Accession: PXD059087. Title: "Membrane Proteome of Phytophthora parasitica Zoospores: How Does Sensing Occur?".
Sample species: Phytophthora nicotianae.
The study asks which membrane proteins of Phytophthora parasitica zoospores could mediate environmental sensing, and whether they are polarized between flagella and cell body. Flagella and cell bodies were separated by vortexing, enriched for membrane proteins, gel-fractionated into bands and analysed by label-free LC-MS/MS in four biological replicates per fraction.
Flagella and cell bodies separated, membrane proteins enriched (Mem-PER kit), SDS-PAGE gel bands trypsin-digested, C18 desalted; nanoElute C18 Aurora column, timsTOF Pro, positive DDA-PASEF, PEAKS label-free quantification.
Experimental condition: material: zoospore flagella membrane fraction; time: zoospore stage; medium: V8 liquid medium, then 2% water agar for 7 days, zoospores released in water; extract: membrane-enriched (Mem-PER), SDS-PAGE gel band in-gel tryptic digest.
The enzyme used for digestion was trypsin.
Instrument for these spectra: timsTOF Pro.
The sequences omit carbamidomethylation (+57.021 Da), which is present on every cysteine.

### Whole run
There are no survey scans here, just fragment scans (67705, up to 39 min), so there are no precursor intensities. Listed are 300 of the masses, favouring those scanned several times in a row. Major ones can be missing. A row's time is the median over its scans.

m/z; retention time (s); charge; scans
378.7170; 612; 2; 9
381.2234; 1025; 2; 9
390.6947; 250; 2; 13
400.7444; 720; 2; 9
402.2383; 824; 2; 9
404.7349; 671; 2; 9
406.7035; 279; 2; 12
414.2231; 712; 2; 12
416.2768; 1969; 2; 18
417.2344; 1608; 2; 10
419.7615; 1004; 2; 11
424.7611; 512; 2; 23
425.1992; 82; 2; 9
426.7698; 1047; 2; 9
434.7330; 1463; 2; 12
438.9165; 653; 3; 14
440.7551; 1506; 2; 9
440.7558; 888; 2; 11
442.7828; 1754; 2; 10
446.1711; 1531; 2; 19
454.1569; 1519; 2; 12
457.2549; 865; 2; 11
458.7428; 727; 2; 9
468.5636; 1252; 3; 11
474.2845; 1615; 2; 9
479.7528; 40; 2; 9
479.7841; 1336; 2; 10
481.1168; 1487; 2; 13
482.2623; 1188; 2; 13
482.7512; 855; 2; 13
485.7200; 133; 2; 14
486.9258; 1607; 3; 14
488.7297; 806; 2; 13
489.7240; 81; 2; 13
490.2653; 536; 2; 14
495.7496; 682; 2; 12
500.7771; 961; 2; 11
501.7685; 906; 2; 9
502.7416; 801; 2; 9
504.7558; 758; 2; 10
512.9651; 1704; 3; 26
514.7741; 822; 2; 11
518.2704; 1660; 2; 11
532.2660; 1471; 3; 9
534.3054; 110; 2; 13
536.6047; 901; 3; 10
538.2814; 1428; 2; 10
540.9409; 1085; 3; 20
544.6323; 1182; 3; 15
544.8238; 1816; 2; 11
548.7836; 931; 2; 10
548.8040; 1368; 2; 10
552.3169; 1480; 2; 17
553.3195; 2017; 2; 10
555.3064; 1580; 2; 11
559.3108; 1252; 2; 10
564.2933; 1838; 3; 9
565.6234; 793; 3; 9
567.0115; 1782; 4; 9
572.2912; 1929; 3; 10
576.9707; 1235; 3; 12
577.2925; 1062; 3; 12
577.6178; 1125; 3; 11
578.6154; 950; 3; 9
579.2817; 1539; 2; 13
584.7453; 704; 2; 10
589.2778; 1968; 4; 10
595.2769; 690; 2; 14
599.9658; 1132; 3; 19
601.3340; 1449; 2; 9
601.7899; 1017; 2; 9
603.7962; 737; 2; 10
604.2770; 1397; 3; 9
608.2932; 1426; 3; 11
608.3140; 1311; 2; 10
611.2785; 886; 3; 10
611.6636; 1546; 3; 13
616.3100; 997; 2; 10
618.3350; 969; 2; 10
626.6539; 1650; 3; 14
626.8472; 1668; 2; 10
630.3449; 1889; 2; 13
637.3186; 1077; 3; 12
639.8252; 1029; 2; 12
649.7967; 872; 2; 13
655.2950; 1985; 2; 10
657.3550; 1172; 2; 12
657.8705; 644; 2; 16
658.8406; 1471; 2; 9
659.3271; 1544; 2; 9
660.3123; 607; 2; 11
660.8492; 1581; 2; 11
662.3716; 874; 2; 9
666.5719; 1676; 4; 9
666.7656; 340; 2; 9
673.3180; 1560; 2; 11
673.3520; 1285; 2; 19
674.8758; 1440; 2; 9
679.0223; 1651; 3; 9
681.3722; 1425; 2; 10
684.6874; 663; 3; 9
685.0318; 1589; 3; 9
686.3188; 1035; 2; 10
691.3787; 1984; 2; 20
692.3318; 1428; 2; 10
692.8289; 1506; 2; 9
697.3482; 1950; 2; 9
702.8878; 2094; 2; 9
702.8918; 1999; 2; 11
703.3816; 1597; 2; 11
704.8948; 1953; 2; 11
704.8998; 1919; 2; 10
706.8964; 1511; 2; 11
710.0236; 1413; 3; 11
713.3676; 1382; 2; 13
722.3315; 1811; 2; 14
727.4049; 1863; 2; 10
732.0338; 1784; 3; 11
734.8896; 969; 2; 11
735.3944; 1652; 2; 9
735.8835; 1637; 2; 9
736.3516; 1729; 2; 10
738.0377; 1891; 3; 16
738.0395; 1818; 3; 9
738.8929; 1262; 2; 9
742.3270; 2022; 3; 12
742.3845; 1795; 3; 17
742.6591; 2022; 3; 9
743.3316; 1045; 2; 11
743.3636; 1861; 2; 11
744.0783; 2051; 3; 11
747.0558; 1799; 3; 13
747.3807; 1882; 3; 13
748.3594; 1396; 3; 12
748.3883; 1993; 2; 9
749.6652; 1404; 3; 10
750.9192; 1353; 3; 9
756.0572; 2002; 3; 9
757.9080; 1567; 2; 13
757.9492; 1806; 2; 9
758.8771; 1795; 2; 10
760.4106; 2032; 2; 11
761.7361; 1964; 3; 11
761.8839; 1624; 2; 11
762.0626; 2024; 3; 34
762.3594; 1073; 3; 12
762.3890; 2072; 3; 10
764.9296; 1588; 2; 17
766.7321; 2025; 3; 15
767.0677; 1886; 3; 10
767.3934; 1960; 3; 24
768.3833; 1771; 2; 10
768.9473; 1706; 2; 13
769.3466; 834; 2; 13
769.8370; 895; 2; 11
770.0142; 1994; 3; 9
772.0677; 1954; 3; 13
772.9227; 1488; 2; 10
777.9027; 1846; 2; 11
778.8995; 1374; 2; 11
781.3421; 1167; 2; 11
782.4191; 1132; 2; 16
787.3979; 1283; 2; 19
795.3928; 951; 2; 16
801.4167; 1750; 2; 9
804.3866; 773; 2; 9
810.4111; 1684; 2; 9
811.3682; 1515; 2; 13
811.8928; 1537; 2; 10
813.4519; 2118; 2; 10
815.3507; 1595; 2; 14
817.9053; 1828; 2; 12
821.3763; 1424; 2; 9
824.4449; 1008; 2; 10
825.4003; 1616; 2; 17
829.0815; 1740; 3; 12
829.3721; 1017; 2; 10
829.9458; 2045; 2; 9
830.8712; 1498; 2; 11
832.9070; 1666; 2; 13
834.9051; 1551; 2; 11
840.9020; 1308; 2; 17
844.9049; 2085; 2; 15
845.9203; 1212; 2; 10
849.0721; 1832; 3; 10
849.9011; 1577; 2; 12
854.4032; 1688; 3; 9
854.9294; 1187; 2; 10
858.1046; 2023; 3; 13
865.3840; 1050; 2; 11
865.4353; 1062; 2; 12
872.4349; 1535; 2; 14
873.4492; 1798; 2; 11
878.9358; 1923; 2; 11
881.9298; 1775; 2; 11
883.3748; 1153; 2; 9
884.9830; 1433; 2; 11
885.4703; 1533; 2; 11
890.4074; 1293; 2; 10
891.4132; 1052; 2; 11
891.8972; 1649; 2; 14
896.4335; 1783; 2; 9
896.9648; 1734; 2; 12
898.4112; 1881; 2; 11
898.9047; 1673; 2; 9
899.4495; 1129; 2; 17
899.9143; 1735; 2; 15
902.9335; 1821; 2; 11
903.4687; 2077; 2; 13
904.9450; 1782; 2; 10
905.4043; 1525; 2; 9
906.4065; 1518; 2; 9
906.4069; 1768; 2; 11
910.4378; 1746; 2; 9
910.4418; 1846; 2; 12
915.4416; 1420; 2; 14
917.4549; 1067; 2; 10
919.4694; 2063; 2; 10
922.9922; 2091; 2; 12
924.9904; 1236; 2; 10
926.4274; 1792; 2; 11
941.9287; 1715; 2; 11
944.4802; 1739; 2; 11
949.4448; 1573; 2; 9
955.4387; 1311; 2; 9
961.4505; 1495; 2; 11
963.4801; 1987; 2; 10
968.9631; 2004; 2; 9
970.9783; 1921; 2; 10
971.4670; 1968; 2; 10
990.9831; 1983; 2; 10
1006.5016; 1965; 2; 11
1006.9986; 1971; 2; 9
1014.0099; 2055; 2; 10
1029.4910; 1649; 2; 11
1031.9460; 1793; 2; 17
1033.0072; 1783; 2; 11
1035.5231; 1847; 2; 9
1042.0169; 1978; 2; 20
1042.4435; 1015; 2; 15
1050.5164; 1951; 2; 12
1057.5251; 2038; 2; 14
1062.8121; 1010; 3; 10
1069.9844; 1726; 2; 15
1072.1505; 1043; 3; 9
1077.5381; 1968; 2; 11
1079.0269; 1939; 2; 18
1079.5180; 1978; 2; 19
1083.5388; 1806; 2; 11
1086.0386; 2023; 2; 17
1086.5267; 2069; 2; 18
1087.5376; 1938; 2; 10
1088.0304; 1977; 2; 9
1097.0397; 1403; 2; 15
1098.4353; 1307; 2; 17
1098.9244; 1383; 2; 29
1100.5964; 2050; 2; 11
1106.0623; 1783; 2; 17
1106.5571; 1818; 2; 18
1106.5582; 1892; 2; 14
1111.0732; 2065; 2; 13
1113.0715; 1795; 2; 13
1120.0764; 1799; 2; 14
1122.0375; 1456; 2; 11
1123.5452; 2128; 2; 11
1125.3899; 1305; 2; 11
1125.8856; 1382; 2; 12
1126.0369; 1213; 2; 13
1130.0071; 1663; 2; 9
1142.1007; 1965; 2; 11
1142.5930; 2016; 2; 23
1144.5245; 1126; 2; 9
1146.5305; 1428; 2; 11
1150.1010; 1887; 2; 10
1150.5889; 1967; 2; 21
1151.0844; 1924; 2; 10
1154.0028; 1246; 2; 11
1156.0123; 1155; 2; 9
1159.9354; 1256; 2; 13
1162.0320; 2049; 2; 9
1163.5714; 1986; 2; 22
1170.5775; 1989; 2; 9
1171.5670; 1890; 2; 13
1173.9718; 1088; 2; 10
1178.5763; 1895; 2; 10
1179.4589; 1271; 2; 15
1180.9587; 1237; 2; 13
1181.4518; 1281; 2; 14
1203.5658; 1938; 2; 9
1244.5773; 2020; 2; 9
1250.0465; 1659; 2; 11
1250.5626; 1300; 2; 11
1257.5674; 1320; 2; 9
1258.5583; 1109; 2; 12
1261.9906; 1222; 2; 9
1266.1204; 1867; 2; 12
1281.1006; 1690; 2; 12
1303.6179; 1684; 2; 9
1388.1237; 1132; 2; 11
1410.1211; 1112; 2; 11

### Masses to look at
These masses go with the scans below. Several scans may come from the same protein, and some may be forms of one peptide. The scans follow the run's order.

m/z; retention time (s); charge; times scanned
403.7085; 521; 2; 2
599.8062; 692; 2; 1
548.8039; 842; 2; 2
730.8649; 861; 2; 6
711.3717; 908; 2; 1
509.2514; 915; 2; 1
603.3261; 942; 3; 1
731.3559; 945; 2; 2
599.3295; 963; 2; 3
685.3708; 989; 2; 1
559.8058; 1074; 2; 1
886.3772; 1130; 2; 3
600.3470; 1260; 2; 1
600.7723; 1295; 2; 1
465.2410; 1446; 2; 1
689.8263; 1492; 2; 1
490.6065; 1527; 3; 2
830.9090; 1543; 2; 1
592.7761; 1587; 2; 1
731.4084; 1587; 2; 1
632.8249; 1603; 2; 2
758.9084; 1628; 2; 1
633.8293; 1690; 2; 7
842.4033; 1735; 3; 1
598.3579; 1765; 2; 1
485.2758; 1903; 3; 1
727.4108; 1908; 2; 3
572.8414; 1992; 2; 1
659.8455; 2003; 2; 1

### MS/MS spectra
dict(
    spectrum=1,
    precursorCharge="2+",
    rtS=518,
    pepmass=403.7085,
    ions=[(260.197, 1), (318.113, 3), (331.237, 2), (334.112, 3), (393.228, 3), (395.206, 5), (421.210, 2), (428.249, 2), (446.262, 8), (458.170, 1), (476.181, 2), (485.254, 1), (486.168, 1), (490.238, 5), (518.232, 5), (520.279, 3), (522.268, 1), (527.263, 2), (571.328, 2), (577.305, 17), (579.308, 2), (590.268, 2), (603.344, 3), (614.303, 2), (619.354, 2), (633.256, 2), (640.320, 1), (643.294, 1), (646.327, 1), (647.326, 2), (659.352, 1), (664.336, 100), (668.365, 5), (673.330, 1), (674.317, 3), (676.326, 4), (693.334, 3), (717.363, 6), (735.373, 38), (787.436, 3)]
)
Annotated peaks: 260.20: y2, 318.11: MDA internal, 331.24: y3, 428.25: y4-H2O, 446.26: y4, 458.17: b5-H2O, 476.18: b5, 577.31: y5, 646.33: y6-H2O, 664.34: y6, 717.36: y7-H2O, 735.37: y7
Possible peptides:
* AASMDAIK (confidence 99%)

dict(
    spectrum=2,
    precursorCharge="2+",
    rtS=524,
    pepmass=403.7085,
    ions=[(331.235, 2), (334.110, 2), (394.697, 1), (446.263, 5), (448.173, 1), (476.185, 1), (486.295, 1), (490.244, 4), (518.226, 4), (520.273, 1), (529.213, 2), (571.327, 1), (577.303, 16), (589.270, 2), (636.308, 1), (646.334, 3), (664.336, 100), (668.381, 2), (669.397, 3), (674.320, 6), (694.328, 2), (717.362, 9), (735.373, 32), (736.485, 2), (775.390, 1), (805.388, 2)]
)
Same precursor as scan 1 and at about the same time. Shared peaks include that scan's b5, y3, y4, y5, y6 and y7.
Annotated peaks: 331.24: y3, 334.11: SMD internal, 446.26: y4, 476.19: b5, 529.21: b6-H2O, 577.30: y5, 664.34: y6, 717.36: y7-H2O, 735.37: y7
Possible peptides:
* AASMDAIK (confidence 99%)

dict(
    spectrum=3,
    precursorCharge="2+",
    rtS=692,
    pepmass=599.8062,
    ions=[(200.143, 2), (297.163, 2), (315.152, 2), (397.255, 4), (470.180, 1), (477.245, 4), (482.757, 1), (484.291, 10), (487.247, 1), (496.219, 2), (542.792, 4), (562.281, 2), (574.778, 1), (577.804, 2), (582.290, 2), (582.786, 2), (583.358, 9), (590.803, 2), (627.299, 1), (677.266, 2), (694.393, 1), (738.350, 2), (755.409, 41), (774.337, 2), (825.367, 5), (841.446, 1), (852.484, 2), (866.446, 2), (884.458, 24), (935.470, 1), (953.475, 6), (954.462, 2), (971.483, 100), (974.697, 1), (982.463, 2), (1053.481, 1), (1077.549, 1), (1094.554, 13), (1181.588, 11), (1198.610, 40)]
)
Annotated peaks: 200.14: a2, 297.16: b3-H2O, 397.26: y3, 477.25: y9-H2O^2, 484.29: y4, 542.79: y10^2, 583.36: y5, 590.80: parent-H2O^2, 755.41: y7, 866.45: y8-H2O, 884.46: y8, 953.48: y9-H2O, 954.46: y9-NH3, 971.48: y9, 1198.61: parent
Possible peptides:
* NLSEGDVSHLK (confidence 99%)

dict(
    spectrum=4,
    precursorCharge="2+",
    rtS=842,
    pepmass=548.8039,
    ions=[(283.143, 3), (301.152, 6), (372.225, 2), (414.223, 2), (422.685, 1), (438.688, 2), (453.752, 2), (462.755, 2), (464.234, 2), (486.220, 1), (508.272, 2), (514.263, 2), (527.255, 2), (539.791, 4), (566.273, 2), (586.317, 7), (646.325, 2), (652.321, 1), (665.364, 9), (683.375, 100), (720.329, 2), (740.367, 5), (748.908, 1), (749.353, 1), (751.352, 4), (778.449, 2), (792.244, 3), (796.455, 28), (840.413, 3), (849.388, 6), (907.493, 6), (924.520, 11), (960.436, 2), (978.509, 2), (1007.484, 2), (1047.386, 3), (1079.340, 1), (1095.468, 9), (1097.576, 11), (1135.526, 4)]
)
Annotated peaks: 283.14: b3-H2O, 301.15: b3, 372.23: y4, 453.75: y9-H2O^2, 462.76: y9^2, 539.79: parent-H2O^2, 586.32: y6, 665.36: y7-H2O, 683.38: y7, 778.45: y8-H2O, 796.46: y8, 907.49: y9-NH3, 924.52: y9
Possible peptides:
* ATQLPVDGPAK (confidence 99%)

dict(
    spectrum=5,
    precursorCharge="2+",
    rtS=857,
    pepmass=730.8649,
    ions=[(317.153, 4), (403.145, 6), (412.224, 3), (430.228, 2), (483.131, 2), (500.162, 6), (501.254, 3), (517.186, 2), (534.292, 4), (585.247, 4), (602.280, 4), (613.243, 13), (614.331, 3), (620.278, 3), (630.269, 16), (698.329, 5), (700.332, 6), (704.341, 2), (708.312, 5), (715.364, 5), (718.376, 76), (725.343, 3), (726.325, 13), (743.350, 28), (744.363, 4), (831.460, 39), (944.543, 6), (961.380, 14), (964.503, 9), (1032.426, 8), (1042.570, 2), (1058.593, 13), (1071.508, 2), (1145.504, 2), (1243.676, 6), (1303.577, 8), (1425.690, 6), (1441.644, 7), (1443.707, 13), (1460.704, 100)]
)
Annotated peaks: 403.15: b4, 430.23: y5-NH3, 500.16: b5-NH3, 517.19: b5, 534.29: y6, 613.24: b6-NH3, 630.27: b6, 715.36: a7, 718.38: y8, 725.34: b7-H2O, 726.33: b7-NH3, 743.35: b7, 831.46: y9, 944.54: y10, 1058.59: y11, 1243.68: y13
Possible peptides:
* GCGQNIIPSSTGAAK (confidence 90%)

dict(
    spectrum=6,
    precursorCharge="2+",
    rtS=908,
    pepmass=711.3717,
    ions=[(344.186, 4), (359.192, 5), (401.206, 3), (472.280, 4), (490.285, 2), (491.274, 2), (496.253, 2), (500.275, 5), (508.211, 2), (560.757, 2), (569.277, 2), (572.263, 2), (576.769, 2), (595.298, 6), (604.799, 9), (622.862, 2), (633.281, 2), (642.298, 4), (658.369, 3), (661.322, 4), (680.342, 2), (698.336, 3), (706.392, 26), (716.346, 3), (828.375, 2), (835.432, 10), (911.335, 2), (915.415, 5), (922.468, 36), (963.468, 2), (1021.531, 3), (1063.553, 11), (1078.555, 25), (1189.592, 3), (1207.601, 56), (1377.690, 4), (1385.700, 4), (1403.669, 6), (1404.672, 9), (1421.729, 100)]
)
Annotated peaks: 344.19: b3, 359.19: y3, 401.21: b4, 472.28: a5, 496.25: y4, 500.28: b5, 595.30: y11-H2O^2, 698.34: b7-H2O, 706.39: y6, 716.35: b7, 835.43: y7, 922.47: y8, 1021.53: y9, 1063.55: b10, 1078.56: y10, 1189.59: y11-H2O, 1207.60: y11, 1421.73: parent
Possible peptides:
* TIEGVSEPLHPDK (confidence 99%)

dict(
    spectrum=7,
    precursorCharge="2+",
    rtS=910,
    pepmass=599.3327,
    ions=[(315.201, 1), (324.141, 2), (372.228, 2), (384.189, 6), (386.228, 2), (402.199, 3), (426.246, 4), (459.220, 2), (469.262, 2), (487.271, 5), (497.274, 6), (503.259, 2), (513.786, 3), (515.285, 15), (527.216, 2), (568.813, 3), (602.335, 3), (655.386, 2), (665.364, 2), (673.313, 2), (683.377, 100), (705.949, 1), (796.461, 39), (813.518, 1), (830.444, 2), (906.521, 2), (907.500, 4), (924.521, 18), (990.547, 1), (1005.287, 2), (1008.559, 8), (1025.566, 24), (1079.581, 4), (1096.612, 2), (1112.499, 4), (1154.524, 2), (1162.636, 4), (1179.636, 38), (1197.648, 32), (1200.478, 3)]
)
Compared with scan 4, this peptide measures about 101.06 Da heavier. The peaks in common include that scan's y4, y7, y8 and y9. Shifted by that mass: that scan's b3 to 402.20 (b4 here).
Annotated peaks: 315.20: y3, 372.23: y4, 384.19: b4-H2O, 402.20: b4, 497.27: b5-H2O, 515.29: b5, 665.36: y7-H2O, 683.38: y7, 796.46: y8, 906.52: y9-H2O, 907.50: y9-NH3, 924.52: y9, 1025.57: y10, 1079.58: y11-NH3, 1096.61: y11, 1197.65: parent
Possible peptides:
* TATQLPVDGPAK (confidence 99%)

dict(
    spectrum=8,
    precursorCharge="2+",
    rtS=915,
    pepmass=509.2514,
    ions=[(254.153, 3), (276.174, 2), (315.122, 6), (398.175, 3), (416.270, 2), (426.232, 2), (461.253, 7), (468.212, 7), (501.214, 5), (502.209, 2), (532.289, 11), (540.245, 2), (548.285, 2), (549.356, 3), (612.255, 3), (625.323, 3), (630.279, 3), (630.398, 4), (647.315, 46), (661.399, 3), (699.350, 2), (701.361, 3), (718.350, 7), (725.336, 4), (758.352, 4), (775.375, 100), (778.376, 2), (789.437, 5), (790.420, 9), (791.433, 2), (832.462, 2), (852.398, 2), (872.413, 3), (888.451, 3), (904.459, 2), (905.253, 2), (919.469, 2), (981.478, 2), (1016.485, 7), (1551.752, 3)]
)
Annotated peaks: 461.25: y3, 468.21: b5-H2O, 532.29: y4, 630.28: y5-NH3, 647.32: y5, 718.35: y6, 725.34: b7-H2O, 758.35: y7-NH3, 775.38: y7, 888.45: y8
Possible peptides:
* EIGADAWQK (confidence 90%)

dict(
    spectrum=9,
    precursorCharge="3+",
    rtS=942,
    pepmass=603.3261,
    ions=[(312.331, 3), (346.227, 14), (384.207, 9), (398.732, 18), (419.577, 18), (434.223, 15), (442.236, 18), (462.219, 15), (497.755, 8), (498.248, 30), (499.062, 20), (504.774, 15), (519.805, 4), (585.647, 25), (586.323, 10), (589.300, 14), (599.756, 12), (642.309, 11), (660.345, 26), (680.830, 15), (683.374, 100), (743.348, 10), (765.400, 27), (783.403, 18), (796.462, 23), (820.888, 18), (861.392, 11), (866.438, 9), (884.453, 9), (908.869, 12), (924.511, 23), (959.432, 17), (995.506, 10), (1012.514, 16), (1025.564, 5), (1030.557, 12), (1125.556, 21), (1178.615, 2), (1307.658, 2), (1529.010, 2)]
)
Against scan 7, this peptide measures about 610.31 Da heavier. Recurring here: scan 7's y7, y8, y9 and y10. Moved by the same mass: that scan's b4 to 1012.51 (b10 here).
Annotated peaks: 398.73: y8^2, 497.76: b10-H2O^2, 498.25: b10-NH3^2, 504.77: y10-NH3^2, 586.32: y6, 683.37: y7, 765.40: b8-H2O, 783.40: b8, 796.46: y8, 866.44: b9-H2O, 884.45: b9, 924.51: y9, 1012.51: b10, 1025.56: y10
Possible peptides:
* TTVHATTATQLPVDGPAK (confidence 90%)

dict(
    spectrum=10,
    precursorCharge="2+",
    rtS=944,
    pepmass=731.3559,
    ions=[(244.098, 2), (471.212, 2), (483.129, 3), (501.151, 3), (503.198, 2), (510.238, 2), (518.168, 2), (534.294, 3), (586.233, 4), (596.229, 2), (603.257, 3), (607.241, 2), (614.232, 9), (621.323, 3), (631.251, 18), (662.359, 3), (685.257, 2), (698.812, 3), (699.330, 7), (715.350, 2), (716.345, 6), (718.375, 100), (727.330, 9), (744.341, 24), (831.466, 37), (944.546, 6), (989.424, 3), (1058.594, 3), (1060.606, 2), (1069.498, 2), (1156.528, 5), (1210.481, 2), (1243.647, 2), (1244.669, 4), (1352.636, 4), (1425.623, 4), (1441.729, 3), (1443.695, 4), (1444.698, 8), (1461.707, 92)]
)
Against scan 5, this peptide measures about 0.98 Da heavier. Recurring here: that scan's y6, y8, y9, y10 and y11. Moved by the same mass: that scan's b5 to 518.17, b6 to 631.25, b7 to 744.34, y13 to 1244.67.
Annotated peaks: 501.15: b5-NH3, 518.17: b5, 534.29: y6, 603.26: a6, 614.23: b6-NH3, 621.32: y7, 631.25: b6, 716.35: a7, 718.38: y8, 744.34: b7, 831.47: y9, 944.55: y10, 1058.59: y11, 1244.67: y13, 1461.71: parent
Possible peptides:
* GCGQ(+0.98)NIIPSSTGAAK (confidence 95%)

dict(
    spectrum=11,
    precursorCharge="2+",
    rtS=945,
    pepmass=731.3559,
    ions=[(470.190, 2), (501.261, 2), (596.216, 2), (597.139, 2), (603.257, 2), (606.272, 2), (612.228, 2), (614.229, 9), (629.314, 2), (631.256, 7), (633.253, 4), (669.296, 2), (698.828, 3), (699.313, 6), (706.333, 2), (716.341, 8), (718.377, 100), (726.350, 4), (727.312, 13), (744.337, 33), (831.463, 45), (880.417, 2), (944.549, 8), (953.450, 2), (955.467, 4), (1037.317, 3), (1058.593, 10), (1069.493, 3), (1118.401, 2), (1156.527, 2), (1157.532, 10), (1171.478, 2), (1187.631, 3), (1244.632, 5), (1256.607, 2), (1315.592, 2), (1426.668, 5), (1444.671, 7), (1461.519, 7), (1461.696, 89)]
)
Same precursor as scan 10 and at about the same time. Recurring here: that scan's b6, b7, y8, y9, y10 and y11.
Annotated peaks: 603.26: a6, 614.23: b6-NH3, 631.26: b6, 716.34: a7, 718.38: y8, 727.31: b7-NH3, 744.34: b7, 831.46: y9, 944.55: y10, 1058.59: y11, 1187.63: y12, 1315.59: b14
Possible peptides:
* GCGQ(+0.98)NIIPSSTGAAK (confidence 98%)

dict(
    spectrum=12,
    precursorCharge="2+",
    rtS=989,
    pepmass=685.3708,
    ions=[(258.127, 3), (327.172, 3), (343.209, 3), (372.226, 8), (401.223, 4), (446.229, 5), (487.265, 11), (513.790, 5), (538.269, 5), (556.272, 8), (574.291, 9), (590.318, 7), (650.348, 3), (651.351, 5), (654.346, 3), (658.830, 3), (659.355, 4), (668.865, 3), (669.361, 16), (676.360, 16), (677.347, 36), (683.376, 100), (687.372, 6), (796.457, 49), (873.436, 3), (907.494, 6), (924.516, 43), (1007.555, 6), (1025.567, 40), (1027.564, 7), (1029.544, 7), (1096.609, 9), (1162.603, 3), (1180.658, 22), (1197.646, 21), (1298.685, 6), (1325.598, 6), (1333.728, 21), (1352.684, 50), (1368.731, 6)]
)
Relative to scan 7, this peptide measures about 172.08 Da heavier. The peaks in common include scan 7's y4, y7, y8, y9, y10 and y11. Shifted by that mass: that scan's b5 to 687.37 (b7 here).
Annotated peaks: 327.17: b4-H2O, 372.23: y4, 446.23: b5, 556.27: b6-H2O, 574.29: b6, 590.32: y12-H2O^2, 669.36: b7-H2O, 676.36: parent-H2O^2, 683.38: y7, 687.37: b7, 796.46: y8, 907.49: y9-NH3, 924.52: y9, 1007.56: y10-H2O, 1025.57: y10, 1096.61: y11, 1197.65: y12, 1298.69: y13
Possible peptides:
* ATTATQLPVDGPAK (confidence 99%)

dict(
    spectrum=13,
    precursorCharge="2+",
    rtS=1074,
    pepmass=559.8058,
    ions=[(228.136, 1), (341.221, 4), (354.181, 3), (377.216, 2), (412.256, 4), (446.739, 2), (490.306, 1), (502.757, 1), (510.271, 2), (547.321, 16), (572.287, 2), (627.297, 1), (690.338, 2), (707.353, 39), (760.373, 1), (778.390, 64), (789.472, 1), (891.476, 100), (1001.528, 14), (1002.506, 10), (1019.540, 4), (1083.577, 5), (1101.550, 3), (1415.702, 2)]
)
Annotated peaks: 228.14: b2, 341.22: b3, 354.18: y6^2, 377.22: y3, 412.26: b4, 490.31: y4, 510.27: y9^2, 547.32: y5, 572.29: b5, 707.35: y6, 760.37: y7-H2O, 778.39: y7, 891.48: y8, 1001.53: y9-H2O, 1002.51: y9-NH3, 1019.54: y9
Possible peptides:
* VQLACGLTTR (confidence 99%)

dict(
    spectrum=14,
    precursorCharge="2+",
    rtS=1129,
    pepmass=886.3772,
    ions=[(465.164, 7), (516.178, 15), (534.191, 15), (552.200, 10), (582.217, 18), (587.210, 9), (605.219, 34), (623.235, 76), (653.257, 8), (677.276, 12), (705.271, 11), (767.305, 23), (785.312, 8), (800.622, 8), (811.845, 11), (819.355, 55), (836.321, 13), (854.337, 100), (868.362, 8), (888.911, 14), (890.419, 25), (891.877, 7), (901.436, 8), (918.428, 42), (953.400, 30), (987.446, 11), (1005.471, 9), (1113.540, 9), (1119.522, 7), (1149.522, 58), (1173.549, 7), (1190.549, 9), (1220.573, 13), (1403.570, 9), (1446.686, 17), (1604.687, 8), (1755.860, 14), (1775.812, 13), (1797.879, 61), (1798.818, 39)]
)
Annotated peaks: 465.16: b4, 534.19: b5-H2O, 552.20: b5, 582.22: y5, 605.22: b6-H2O, 623.24: b6, 653.26: y6, 767.31: y7, 819.36: b8, 836.32: y8-H2O, 854.34: y8, 918.43: b9, 953.40: y9, 987.45: b10-H2O, 1005.47: b10, 1119.52: b11, 1149.52: y11, 1190.55: b12, 1220.57: y12
Possible peptides:
* EYDGSAPVVSNASCTTN (confidence 99%)

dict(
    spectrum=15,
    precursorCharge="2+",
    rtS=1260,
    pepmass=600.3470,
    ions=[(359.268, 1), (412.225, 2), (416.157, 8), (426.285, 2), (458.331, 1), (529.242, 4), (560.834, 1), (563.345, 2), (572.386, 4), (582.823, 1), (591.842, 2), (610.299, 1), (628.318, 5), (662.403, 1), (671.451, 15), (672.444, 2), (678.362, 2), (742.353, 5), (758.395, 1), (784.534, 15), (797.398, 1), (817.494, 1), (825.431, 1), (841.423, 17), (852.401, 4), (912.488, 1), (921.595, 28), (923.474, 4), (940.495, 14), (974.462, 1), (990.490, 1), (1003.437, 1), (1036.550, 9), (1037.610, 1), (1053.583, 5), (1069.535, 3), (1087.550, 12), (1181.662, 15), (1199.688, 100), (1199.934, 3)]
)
Annotated peaks: 359.27: y3, 416.16: b3, 458.33: y4, 529.24: b4, 572.39: y5, 591.84: parent-NH3^2, 610.30: b5-H2O, 628.32: b5, 671.45: y6, 742.35: b6, 784.53: y7, 841.42: b7, 921.60: y8, 923.47: b8-NH3, 940.50: b8, 1036.55: b9-NH3, 1053.58: b9, 1199.69: parent
Possible peptides:
* YDHIVNVVIK (confidence 99%)

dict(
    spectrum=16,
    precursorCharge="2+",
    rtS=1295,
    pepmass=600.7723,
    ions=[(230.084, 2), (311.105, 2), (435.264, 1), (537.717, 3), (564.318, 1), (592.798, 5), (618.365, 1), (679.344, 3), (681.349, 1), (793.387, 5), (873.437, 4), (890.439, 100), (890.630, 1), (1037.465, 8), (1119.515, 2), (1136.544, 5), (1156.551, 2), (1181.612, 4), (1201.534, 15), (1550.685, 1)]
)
Annotated peaks: 311.11: b2, 435.26: y3, 564.32: y4, 679.34: y5, 793.39: y6, 890.44: y7, 1037.47: y8
Possible peptides:
* YM(+15.99)PNDELFR (confidence 99%)

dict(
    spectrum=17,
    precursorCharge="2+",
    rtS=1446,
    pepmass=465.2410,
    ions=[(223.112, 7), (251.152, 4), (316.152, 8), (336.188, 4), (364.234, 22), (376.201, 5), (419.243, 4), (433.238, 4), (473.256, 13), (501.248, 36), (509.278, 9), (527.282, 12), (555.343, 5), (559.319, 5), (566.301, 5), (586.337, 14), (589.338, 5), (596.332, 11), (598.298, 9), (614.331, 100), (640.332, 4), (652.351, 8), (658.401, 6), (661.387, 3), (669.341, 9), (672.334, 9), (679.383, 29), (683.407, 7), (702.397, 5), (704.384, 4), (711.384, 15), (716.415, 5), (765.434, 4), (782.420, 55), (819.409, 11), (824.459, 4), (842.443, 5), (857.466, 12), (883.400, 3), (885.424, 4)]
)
Annotated peaks: 223.11: a2, 251.15: LH internal, 316.15: y3, 364.23: LHL internal, 419.24: HLPA internal, 473.26: a4, 501.25: b4, 566.30: y5, 586.34: a5, 614.33: b5, 679.38: y6, 711.38: b6, 782.42: b7, 842.44: y7
Possible peptides:
* SYLHLPAE (confidence 99%)

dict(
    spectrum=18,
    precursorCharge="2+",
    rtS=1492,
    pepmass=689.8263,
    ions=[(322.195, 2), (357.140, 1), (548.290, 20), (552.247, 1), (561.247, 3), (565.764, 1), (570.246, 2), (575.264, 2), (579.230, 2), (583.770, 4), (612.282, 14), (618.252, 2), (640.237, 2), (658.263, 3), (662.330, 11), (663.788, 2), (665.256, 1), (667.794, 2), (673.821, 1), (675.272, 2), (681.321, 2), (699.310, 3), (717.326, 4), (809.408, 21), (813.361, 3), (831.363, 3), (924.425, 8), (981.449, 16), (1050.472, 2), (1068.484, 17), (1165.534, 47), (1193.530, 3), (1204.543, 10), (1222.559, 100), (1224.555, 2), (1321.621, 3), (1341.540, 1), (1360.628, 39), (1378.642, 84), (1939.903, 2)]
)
Annotated peaks: 322.20: y2, 357.14: PSGD internal, 548.29: y4, 552.25: b7-H2O, 618.25: PSGDFN internal, 662.33: y5, 681.32: parent-NH3^2, 699.31: b8-H2O, 717.33: b8, 809.41: y6, 813.36: b9-H2O, 831.36: b9, 924.43: y7, 981.45: y8, 1050.47: y9-H2O, 1068.48: y9, 1165.53: y10, 1204.54: b12, 1222.56: y11, 1321.62: y12, 1378.64: parent
Possible peptides:
* GVGPSGDFNPEFR (confidence 99%)

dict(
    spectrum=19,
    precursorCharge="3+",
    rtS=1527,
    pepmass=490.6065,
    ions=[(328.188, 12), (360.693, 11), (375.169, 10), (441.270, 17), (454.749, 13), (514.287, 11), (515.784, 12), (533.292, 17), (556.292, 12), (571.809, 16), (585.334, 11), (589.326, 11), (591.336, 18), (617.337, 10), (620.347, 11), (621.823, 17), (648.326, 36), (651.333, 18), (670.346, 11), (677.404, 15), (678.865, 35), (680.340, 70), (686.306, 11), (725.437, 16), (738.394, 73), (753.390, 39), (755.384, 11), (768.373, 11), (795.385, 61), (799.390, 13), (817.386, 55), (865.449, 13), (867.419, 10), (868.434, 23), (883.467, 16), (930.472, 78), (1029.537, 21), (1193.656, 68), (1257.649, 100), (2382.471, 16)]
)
Annotated peaks: 328.19: b3, 441.27: b4, 533.29: y5, 571.81: y10^2, 670.35: y12-NH3^2, 678.87: y12^2, 753.39: y7-CH4SO, 817.39: y7, 930.47: y8, 1029.54: y9, 1193.66: y11-CH4SO, 1257.65: y11
Possible peptides:
* LVDLVLHM(+15.99)ATVDK (confidence 99%)

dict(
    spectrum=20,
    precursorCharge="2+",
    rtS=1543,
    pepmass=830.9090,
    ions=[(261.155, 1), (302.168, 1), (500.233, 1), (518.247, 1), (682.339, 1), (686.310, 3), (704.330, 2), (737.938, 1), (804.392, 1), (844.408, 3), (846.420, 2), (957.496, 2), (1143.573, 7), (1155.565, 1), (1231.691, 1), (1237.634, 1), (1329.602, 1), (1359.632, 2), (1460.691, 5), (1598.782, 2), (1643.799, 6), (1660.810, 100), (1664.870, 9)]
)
Annotated peaks: 261.16: y2, 302.17: b3, 500.23: b5-H2O, 518.25: b5, 686.31: b6-H2O, 704.33: b6, 844.41: y7, 957.50: y8, 1143.57: y9, 1329.60: b11, 1359.63: y11, 1460.69: y12, 1660.81: parent
Possible peptides:
* SITSEWINNHFANK (confidence 99%)

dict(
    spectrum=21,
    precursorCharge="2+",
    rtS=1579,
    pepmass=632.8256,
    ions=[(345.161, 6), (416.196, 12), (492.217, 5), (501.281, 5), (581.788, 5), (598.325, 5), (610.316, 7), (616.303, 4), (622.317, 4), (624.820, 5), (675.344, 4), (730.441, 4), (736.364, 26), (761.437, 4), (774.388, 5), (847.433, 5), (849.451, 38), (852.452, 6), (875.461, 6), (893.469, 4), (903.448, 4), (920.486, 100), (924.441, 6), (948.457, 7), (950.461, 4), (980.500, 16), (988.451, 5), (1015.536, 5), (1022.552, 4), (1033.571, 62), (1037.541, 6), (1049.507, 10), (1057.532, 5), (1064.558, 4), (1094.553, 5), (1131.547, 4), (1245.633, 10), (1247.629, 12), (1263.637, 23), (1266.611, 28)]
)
Annotated peaks: 345.16: b3, 416.20: b4, 622.32: y5, 736.36: y6, 849.45: y7, 903.45: y8-NH3, 920.49: y8, 1033.57: y9
Possible peptides:
* ACIALNDNFVK (confidence 99%)

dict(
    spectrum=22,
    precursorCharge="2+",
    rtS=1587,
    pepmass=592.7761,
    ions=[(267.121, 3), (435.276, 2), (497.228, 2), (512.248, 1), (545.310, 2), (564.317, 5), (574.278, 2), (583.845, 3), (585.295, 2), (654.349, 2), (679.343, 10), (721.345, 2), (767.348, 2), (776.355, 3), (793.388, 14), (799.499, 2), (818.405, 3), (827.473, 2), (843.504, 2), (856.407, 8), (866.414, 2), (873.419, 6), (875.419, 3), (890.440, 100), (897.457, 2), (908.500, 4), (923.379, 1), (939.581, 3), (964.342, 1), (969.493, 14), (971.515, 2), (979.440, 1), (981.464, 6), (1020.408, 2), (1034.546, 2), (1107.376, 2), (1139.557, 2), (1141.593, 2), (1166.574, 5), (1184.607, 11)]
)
Against scan 16, this peptide measures about 15.99 Da lighter. Shared peaks include scan 16's y4, y5, y6 and y7.
Annotated peaks: 267.12: a2, 435.28: y3, 564.32: y4, 679.34: y5, 776.36: y6-NH3, 793.39: y6, 873.42: y7-NH3, 890.44: y7
Possible peptides:
* YMPNDELFR (confidence 99%)

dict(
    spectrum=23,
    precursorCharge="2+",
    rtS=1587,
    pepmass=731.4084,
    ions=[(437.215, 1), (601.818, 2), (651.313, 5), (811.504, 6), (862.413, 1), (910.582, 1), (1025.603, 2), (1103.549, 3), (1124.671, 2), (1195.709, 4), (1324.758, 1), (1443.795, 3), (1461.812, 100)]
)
Annotated peaks: 437.22: b4, 601.82: b11^2, 651.31: b6, 811.50: y7, 862.41: b8, 910.58: y8, 1025.60: y9, 1103.55: b10, 1124.67: y10, 1195.71: y11, 1324.76: y12, 1461.81: parent
Possible peptides:
* HEAVDVPNLQVIK (confidence 99%)

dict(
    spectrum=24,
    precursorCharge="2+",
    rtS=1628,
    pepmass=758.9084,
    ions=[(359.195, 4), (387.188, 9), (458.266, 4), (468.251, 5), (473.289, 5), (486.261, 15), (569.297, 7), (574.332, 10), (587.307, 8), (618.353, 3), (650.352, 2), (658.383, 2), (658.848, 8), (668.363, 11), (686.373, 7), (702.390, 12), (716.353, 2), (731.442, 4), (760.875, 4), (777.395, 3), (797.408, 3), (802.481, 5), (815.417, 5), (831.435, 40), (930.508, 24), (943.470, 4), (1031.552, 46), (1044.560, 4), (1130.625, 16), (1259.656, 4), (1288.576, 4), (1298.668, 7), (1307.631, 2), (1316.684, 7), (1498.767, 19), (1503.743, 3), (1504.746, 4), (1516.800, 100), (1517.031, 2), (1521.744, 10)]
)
Annotated peaks: 359.20: a4, 387.19: b4, 458.27: a5, 468.25: b5-H2O, 473.29: y5, 486.26: b5, 569.30: b6-H2O, 574.33: y6, 587.31: b6, 658.38: a7, 658.85: y13^2, 668.36: b7-H2O, 686.37: b7, 702.39: y7, 797.41: b8-H2O, 815.42: b8, 831.44: y8, 930.51: y9, 943.47: b9, 1031.55: y10, 1130.63: y11, 1259.66: y12, 1298.67: y13-H2O, 1316.68: y13, 1516.80: parent
Possible peptides:
* SLGEVTVEQTLGGAR (confidence 99%)

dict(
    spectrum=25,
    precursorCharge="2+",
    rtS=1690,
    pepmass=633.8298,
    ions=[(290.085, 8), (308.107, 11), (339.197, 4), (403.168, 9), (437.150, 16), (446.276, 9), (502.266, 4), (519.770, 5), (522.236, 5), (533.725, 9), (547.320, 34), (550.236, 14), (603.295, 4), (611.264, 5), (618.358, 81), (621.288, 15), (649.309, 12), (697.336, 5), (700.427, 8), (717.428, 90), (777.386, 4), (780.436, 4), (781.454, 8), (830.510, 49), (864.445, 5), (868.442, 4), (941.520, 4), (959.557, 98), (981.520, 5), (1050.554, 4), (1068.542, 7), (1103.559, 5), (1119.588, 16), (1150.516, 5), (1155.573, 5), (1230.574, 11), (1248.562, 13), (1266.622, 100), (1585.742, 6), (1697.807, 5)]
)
Annotated peaks: 308.11: b2, 403.17: CEL internal, 437.15: b3, 446.28: y4, 522.24: a4, 547.32: y5, 550.24: b4, 618.36: y6, 649.31: b5, 717.43: y7, 830.51: y8, 959.56: y9, 1119.59: y10
Possible peptides:
* FCELVATAISR (confidence 99%)

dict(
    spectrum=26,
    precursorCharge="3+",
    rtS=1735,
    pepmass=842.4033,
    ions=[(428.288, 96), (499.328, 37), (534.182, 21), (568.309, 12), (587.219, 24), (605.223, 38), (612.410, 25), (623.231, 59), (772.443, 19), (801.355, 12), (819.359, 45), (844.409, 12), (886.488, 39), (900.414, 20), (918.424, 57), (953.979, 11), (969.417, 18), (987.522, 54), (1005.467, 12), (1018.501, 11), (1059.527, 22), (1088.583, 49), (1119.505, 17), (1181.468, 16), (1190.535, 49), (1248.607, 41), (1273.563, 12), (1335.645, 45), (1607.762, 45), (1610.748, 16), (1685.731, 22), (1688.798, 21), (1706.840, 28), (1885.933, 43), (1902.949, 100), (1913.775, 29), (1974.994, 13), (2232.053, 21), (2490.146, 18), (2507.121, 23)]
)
Compared with scan 14, this peptide measures about 753.45 Da heavier. Recurring here: that scan's b6, b8, b9, b10, b11 and b12. Shifted by that mass: that scan's y5 to 1335.65 (y12 here), y8 to 1607.76 (y15 here), y9 to 1706.84 (y16 here), y11 to 1902.95 (y18 here).
Annotated peaks: 428.29: y4, 499.33: y5, 534.18: b5-H2O, 568.31: PVVSNA internal, 605.22: b6-H2O, 612.41: y6, 623.23: b6, 772.44: y7, 801.36: b8-H2O, 819.36: b8, 886.49: y8, 900.41: b9-H2O, 918.42: b9, 987.52: y9, 1005.47: b10, 1059.53: y21^2, 1088.58: y10, 1119.51: b11, 1190.54: b12, 1248.61: y11, 1335.65: y12, 1607.76: y15, 1688.80: y16-H2O, 1706.84: y16, 1885.93: y18-NH3, 1902.95: y18, 1913.78: b18
Possible peptides:
* EYDGSAPVVSNASCTTNCLAPLAK (confidence 99%)

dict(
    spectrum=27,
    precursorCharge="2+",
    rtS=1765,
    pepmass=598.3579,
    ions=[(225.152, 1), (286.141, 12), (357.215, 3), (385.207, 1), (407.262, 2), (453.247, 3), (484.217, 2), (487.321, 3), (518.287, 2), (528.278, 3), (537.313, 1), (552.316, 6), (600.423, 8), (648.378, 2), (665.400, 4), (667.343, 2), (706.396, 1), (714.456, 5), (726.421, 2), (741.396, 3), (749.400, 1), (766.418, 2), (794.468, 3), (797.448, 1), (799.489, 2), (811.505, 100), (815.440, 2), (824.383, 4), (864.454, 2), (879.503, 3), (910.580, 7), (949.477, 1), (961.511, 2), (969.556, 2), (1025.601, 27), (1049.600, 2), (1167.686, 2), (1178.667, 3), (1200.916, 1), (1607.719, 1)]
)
Compared with scan 23, the neutral mass is about 266.10 Da lighter. Recurring here: scan 23's y7, y8 and y9. Shifted by that mass: scan 23's b6 to 385.21 (b4 here).
Annotated peaks: 286.14: b3, 357.22: a4, 385.21: b4, 453.25: PNLQ internal, 487.32: y4, 552.32: PNLQV internal, 665.40: PNLQVI internal, 714.46: y6, 794.47: y7-NH3, 811.51: y7, 910.58: y8, 1025.60: y9, 1049.60: b10
Possible peptides:
* AVDVPNLQVIK (confidence 99%)

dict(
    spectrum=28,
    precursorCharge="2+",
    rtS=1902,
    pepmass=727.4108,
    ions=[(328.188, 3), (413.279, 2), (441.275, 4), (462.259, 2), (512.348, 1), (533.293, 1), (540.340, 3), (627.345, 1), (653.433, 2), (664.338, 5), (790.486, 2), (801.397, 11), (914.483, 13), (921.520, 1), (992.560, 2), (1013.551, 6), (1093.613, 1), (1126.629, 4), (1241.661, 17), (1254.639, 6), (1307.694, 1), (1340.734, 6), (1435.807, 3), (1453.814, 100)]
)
Relative to scan 19, this peptide measures about 15.99 Da lighter. Recurring here: that scan's b3, b4 and y5. Moved by the same mass: scan 19's y7 to 801.40, y8 to 914.48, y9 to 1013.55, y11 to 1241.66.
Annotated peaks: 328.19: b3, 413.28: a4, 441.28: b4, 462.26: y4, 512.35: a5, 533.29: y5, 540.34: b5, 653.43: b6, 664.34: y6, 790.49: b7, 801.40: y7, 914.48: y8, 921.52: b8, 992.56: b9, 1013.55: y9, 1093.61: b10, 1126.63: y10, 1241.66: y11, 1307.69: b12, 1340.73: y12, 1453.81: parent
Possible peptides:
* LVDLVLHMATVDK (confidence 99%)

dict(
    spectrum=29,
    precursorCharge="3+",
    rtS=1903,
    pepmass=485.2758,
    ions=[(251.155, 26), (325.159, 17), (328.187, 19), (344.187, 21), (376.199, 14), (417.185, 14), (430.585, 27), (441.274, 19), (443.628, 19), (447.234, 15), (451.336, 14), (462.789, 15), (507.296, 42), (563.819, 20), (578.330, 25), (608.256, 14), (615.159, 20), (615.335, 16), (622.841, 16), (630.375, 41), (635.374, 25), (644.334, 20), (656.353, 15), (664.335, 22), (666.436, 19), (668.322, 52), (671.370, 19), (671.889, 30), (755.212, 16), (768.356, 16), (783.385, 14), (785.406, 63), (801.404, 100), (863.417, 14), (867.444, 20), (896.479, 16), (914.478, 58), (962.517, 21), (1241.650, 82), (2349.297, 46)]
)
The same neutral mass as scan 28, in a different charge state and at about the same time. Recurring here: scan 28's b3, b4, y6, y8 and y11.
Annotated peaks: 328.19: b3, 441.27: b4, 563.82: y10^2, 664.34: y6, 783.39: y7-H2O, 914.48: y8, 1241.65: y11
Possible peptides:
* LVDLVLHMATVDK (confidence 99%)

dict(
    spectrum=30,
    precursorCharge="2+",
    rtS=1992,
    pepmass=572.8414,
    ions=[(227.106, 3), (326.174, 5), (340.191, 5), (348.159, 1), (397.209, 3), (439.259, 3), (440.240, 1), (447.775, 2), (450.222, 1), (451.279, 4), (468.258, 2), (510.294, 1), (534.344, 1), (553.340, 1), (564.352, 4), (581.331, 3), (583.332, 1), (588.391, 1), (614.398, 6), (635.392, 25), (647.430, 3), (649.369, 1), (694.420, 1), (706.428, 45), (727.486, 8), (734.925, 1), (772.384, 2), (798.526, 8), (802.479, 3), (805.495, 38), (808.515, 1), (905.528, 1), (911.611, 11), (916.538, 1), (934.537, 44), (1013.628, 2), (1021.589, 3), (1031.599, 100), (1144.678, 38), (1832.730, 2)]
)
Annotated peaks: 227.11: PE internal, 326.17: PEV internal, 340.19: b3, 397.21: PEVA internal, 439.26: b4, 510.29: b5, 553.34: a6, 564.35: y4, 581.33: b6, 635.39: y5, 694.42: b7, 706.43: y6, 805.50: y7, 916.54: y8-H2O, 934.54: y8, 1031.60: y9, 1144.68: parent
Possible peptides:
* LPEVAALIYR (confidence 99%)

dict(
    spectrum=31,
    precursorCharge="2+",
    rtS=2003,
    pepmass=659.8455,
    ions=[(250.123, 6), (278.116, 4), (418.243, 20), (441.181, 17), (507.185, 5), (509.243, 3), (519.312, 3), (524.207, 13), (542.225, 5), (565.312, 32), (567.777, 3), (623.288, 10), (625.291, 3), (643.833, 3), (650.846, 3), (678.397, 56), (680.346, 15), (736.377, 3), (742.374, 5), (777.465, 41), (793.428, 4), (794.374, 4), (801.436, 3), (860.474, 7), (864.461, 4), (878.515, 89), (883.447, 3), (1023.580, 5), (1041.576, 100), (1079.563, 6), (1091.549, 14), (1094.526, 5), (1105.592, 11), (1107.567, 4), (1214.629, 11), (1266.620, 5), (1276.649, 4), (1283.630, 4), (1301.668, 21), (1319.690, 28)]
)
Annotated peaks: 250.12: a2, 278.12: b2, 418.24: y4, 441.18: b3, 542.23: b4, 565.31: y5, 623.29: b5-H2O, 650.85: parent-H2O^2, 678.40: y6, 736.38: b6-H2O, 777.47: y7, 878.52: y8, 883.45: b7-H2O, 1041.58: y9
Possible peptides:
* NYYTVLFGVSR (confidence 99%)

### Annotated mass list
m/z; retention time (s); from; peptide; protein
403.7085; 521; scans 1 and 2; AASMDAIK; Glyceraldehyde-3-phosphate dehydrogenase (A0A0W8CA57)
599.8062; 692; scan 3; NLSEGDVSHLK; Anoctamin-10 (A0A0W8C9W4)
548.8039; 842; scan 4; ATQLPVDGPAK; Glyceraldehyde-3-phosphate dehydrogenase (A0A0W8CA57)
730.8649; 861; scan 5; GCGQNIIPSSTGAAK; Glyceraldehyde-3-phosphate dehydrogenase (A0A0W8CA57)
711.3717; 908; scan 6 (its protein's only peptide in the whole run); TIEGVSEPLHPDK; 3-dehydrosphinganine reductase (A0A0W8CK92) (rests on one peptide)
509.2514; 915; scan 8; EIGADAWQK; Anoctamin-10 (A0A0W8C9W4)
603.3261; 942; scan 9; TTVHATTATQLPVDGPAK; Glyceraldehyde-3-phosphate dehydrogenase (A0A0W8CA57)
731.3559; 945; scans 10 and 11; GCGQ(+0.98)NIIPSSTGAAK; Glyceraldehyde-3-phosphate dehydrogenase (A0A0W8CA57)
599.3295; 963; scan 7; TATQLPVDGPAK; Glyceraldehyde-3-phosphate dehydrogenase (A0A0W8CA57)
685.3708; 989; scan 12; ATTATQLPVDGPAK; Glyceraldehyde-3-phosphate dehydrogenase (A0A0W8CA57)
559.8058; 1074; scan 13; VQLACGLTTR; Anoctamin-10 (A0A0W8C9W4)
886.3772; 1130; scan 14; EYDGSAPVVSNASCTTN; Glyceraldehyde-3-phosphate dehydrogenase (A0A0W8CA57)
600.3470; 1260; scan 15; YDHIVNVVIK; Anoctamin-10 (A0A0W8C9W4)
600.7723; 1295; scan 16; YM(+15.99)PNDELFR; Citrate synthase (W2NG86)
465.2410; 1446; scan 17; SYLHLPAE; 40S ribosomal protein S10 (W2J6A8)
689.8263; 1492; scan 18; GVGPSGDFNPEFR; 40S ribosomal protein S10 (W2J6A8)
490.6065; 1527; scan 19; LVDLVLHM(+15.99)ATVDK; Glyceraldehyde-3-phosphate dehydrogenase (A0A0W8CA57)
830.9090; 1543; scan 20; SITSEWINNHFANK; Citrate synthase (W2NG86)
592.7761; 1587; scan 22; YMPNDELFR; Citrate synthase (W2NG86)
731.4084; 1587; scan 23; HEAVDVPNLQVIK; 40S ribosomal protein S10 (W2J6A8)
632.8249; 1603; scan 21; ACIALNDNFVK; Glyceraldehyde-3-phosphate dehydrogenase (A0A0W8CA57)
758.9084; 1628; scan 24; SLGEVTVEQTLGGAR; Citrate synthase (W2NG86)
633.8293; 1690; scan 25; FCELVATAISR; Anoctamin-10 (A0A0W8C9W4)
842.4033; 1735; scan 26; EYDGSAPVVSNASCTTNCLAPLAK; Glyceraldehyde-3-phosphate dehydrogenase (A0A0W8CA57)
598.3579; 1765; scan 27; AVDVPNLQVIK; 40S ribosomal protein S10 (W2J6A8)
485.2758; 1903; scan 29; LVDLVLHMATVDK; Glyceraldehyde-3-phosphate dehydrogenase (A0A0W8CA57)
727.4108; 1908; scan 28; LVDLVLHMATVDK; Glyceraldehyde-3-phosphate dehydrogenase (A0A0W8CA57)
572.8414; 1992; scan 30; LPEVAALIYR; Citrate synthase (W2NG86)
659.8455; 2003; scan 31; NYYTVLFGVSR; Citrate synthase (W2NG86)

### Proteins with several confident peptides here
- Scans 1, 2, 4, 5, 7, 9, 10, 11, 12, 14, 19, 21, 26, 28 and 29: 10 peptides of Glyceraldehyde-3-phosphate dehydrogenase (AM588_10000198, A0A0W8CA57). These scans cover residues 141-164, 178-195, 205-219, 256-263, 303-313 and 328-340 of its 340 residues.
- Scans 3, 8, 13, 15 and 25: 5 peptides of Anoctamin-10 (AM587_10014325, A0A0W8C9W4). These scans cover residues 148-158, 160-169, 223-231 and 851-871 of its 934 residues.
- Scans 16, 20, 22, 24, 30 and 31: 5 peptides of Citrate synthase (AM588_10007432, W2NG86). These scans cover residues 57-71, 206-215, 366-374, 417-427 and 450-463 of its 464 residues.
- Scans 17, 18, 23 and 27: 4 peptides of 40S ribosomal protein S10 (AM587_10015912, W2J6A8). These scans cover residues 32-44, 78-85 and 119-131 of its 144 residues.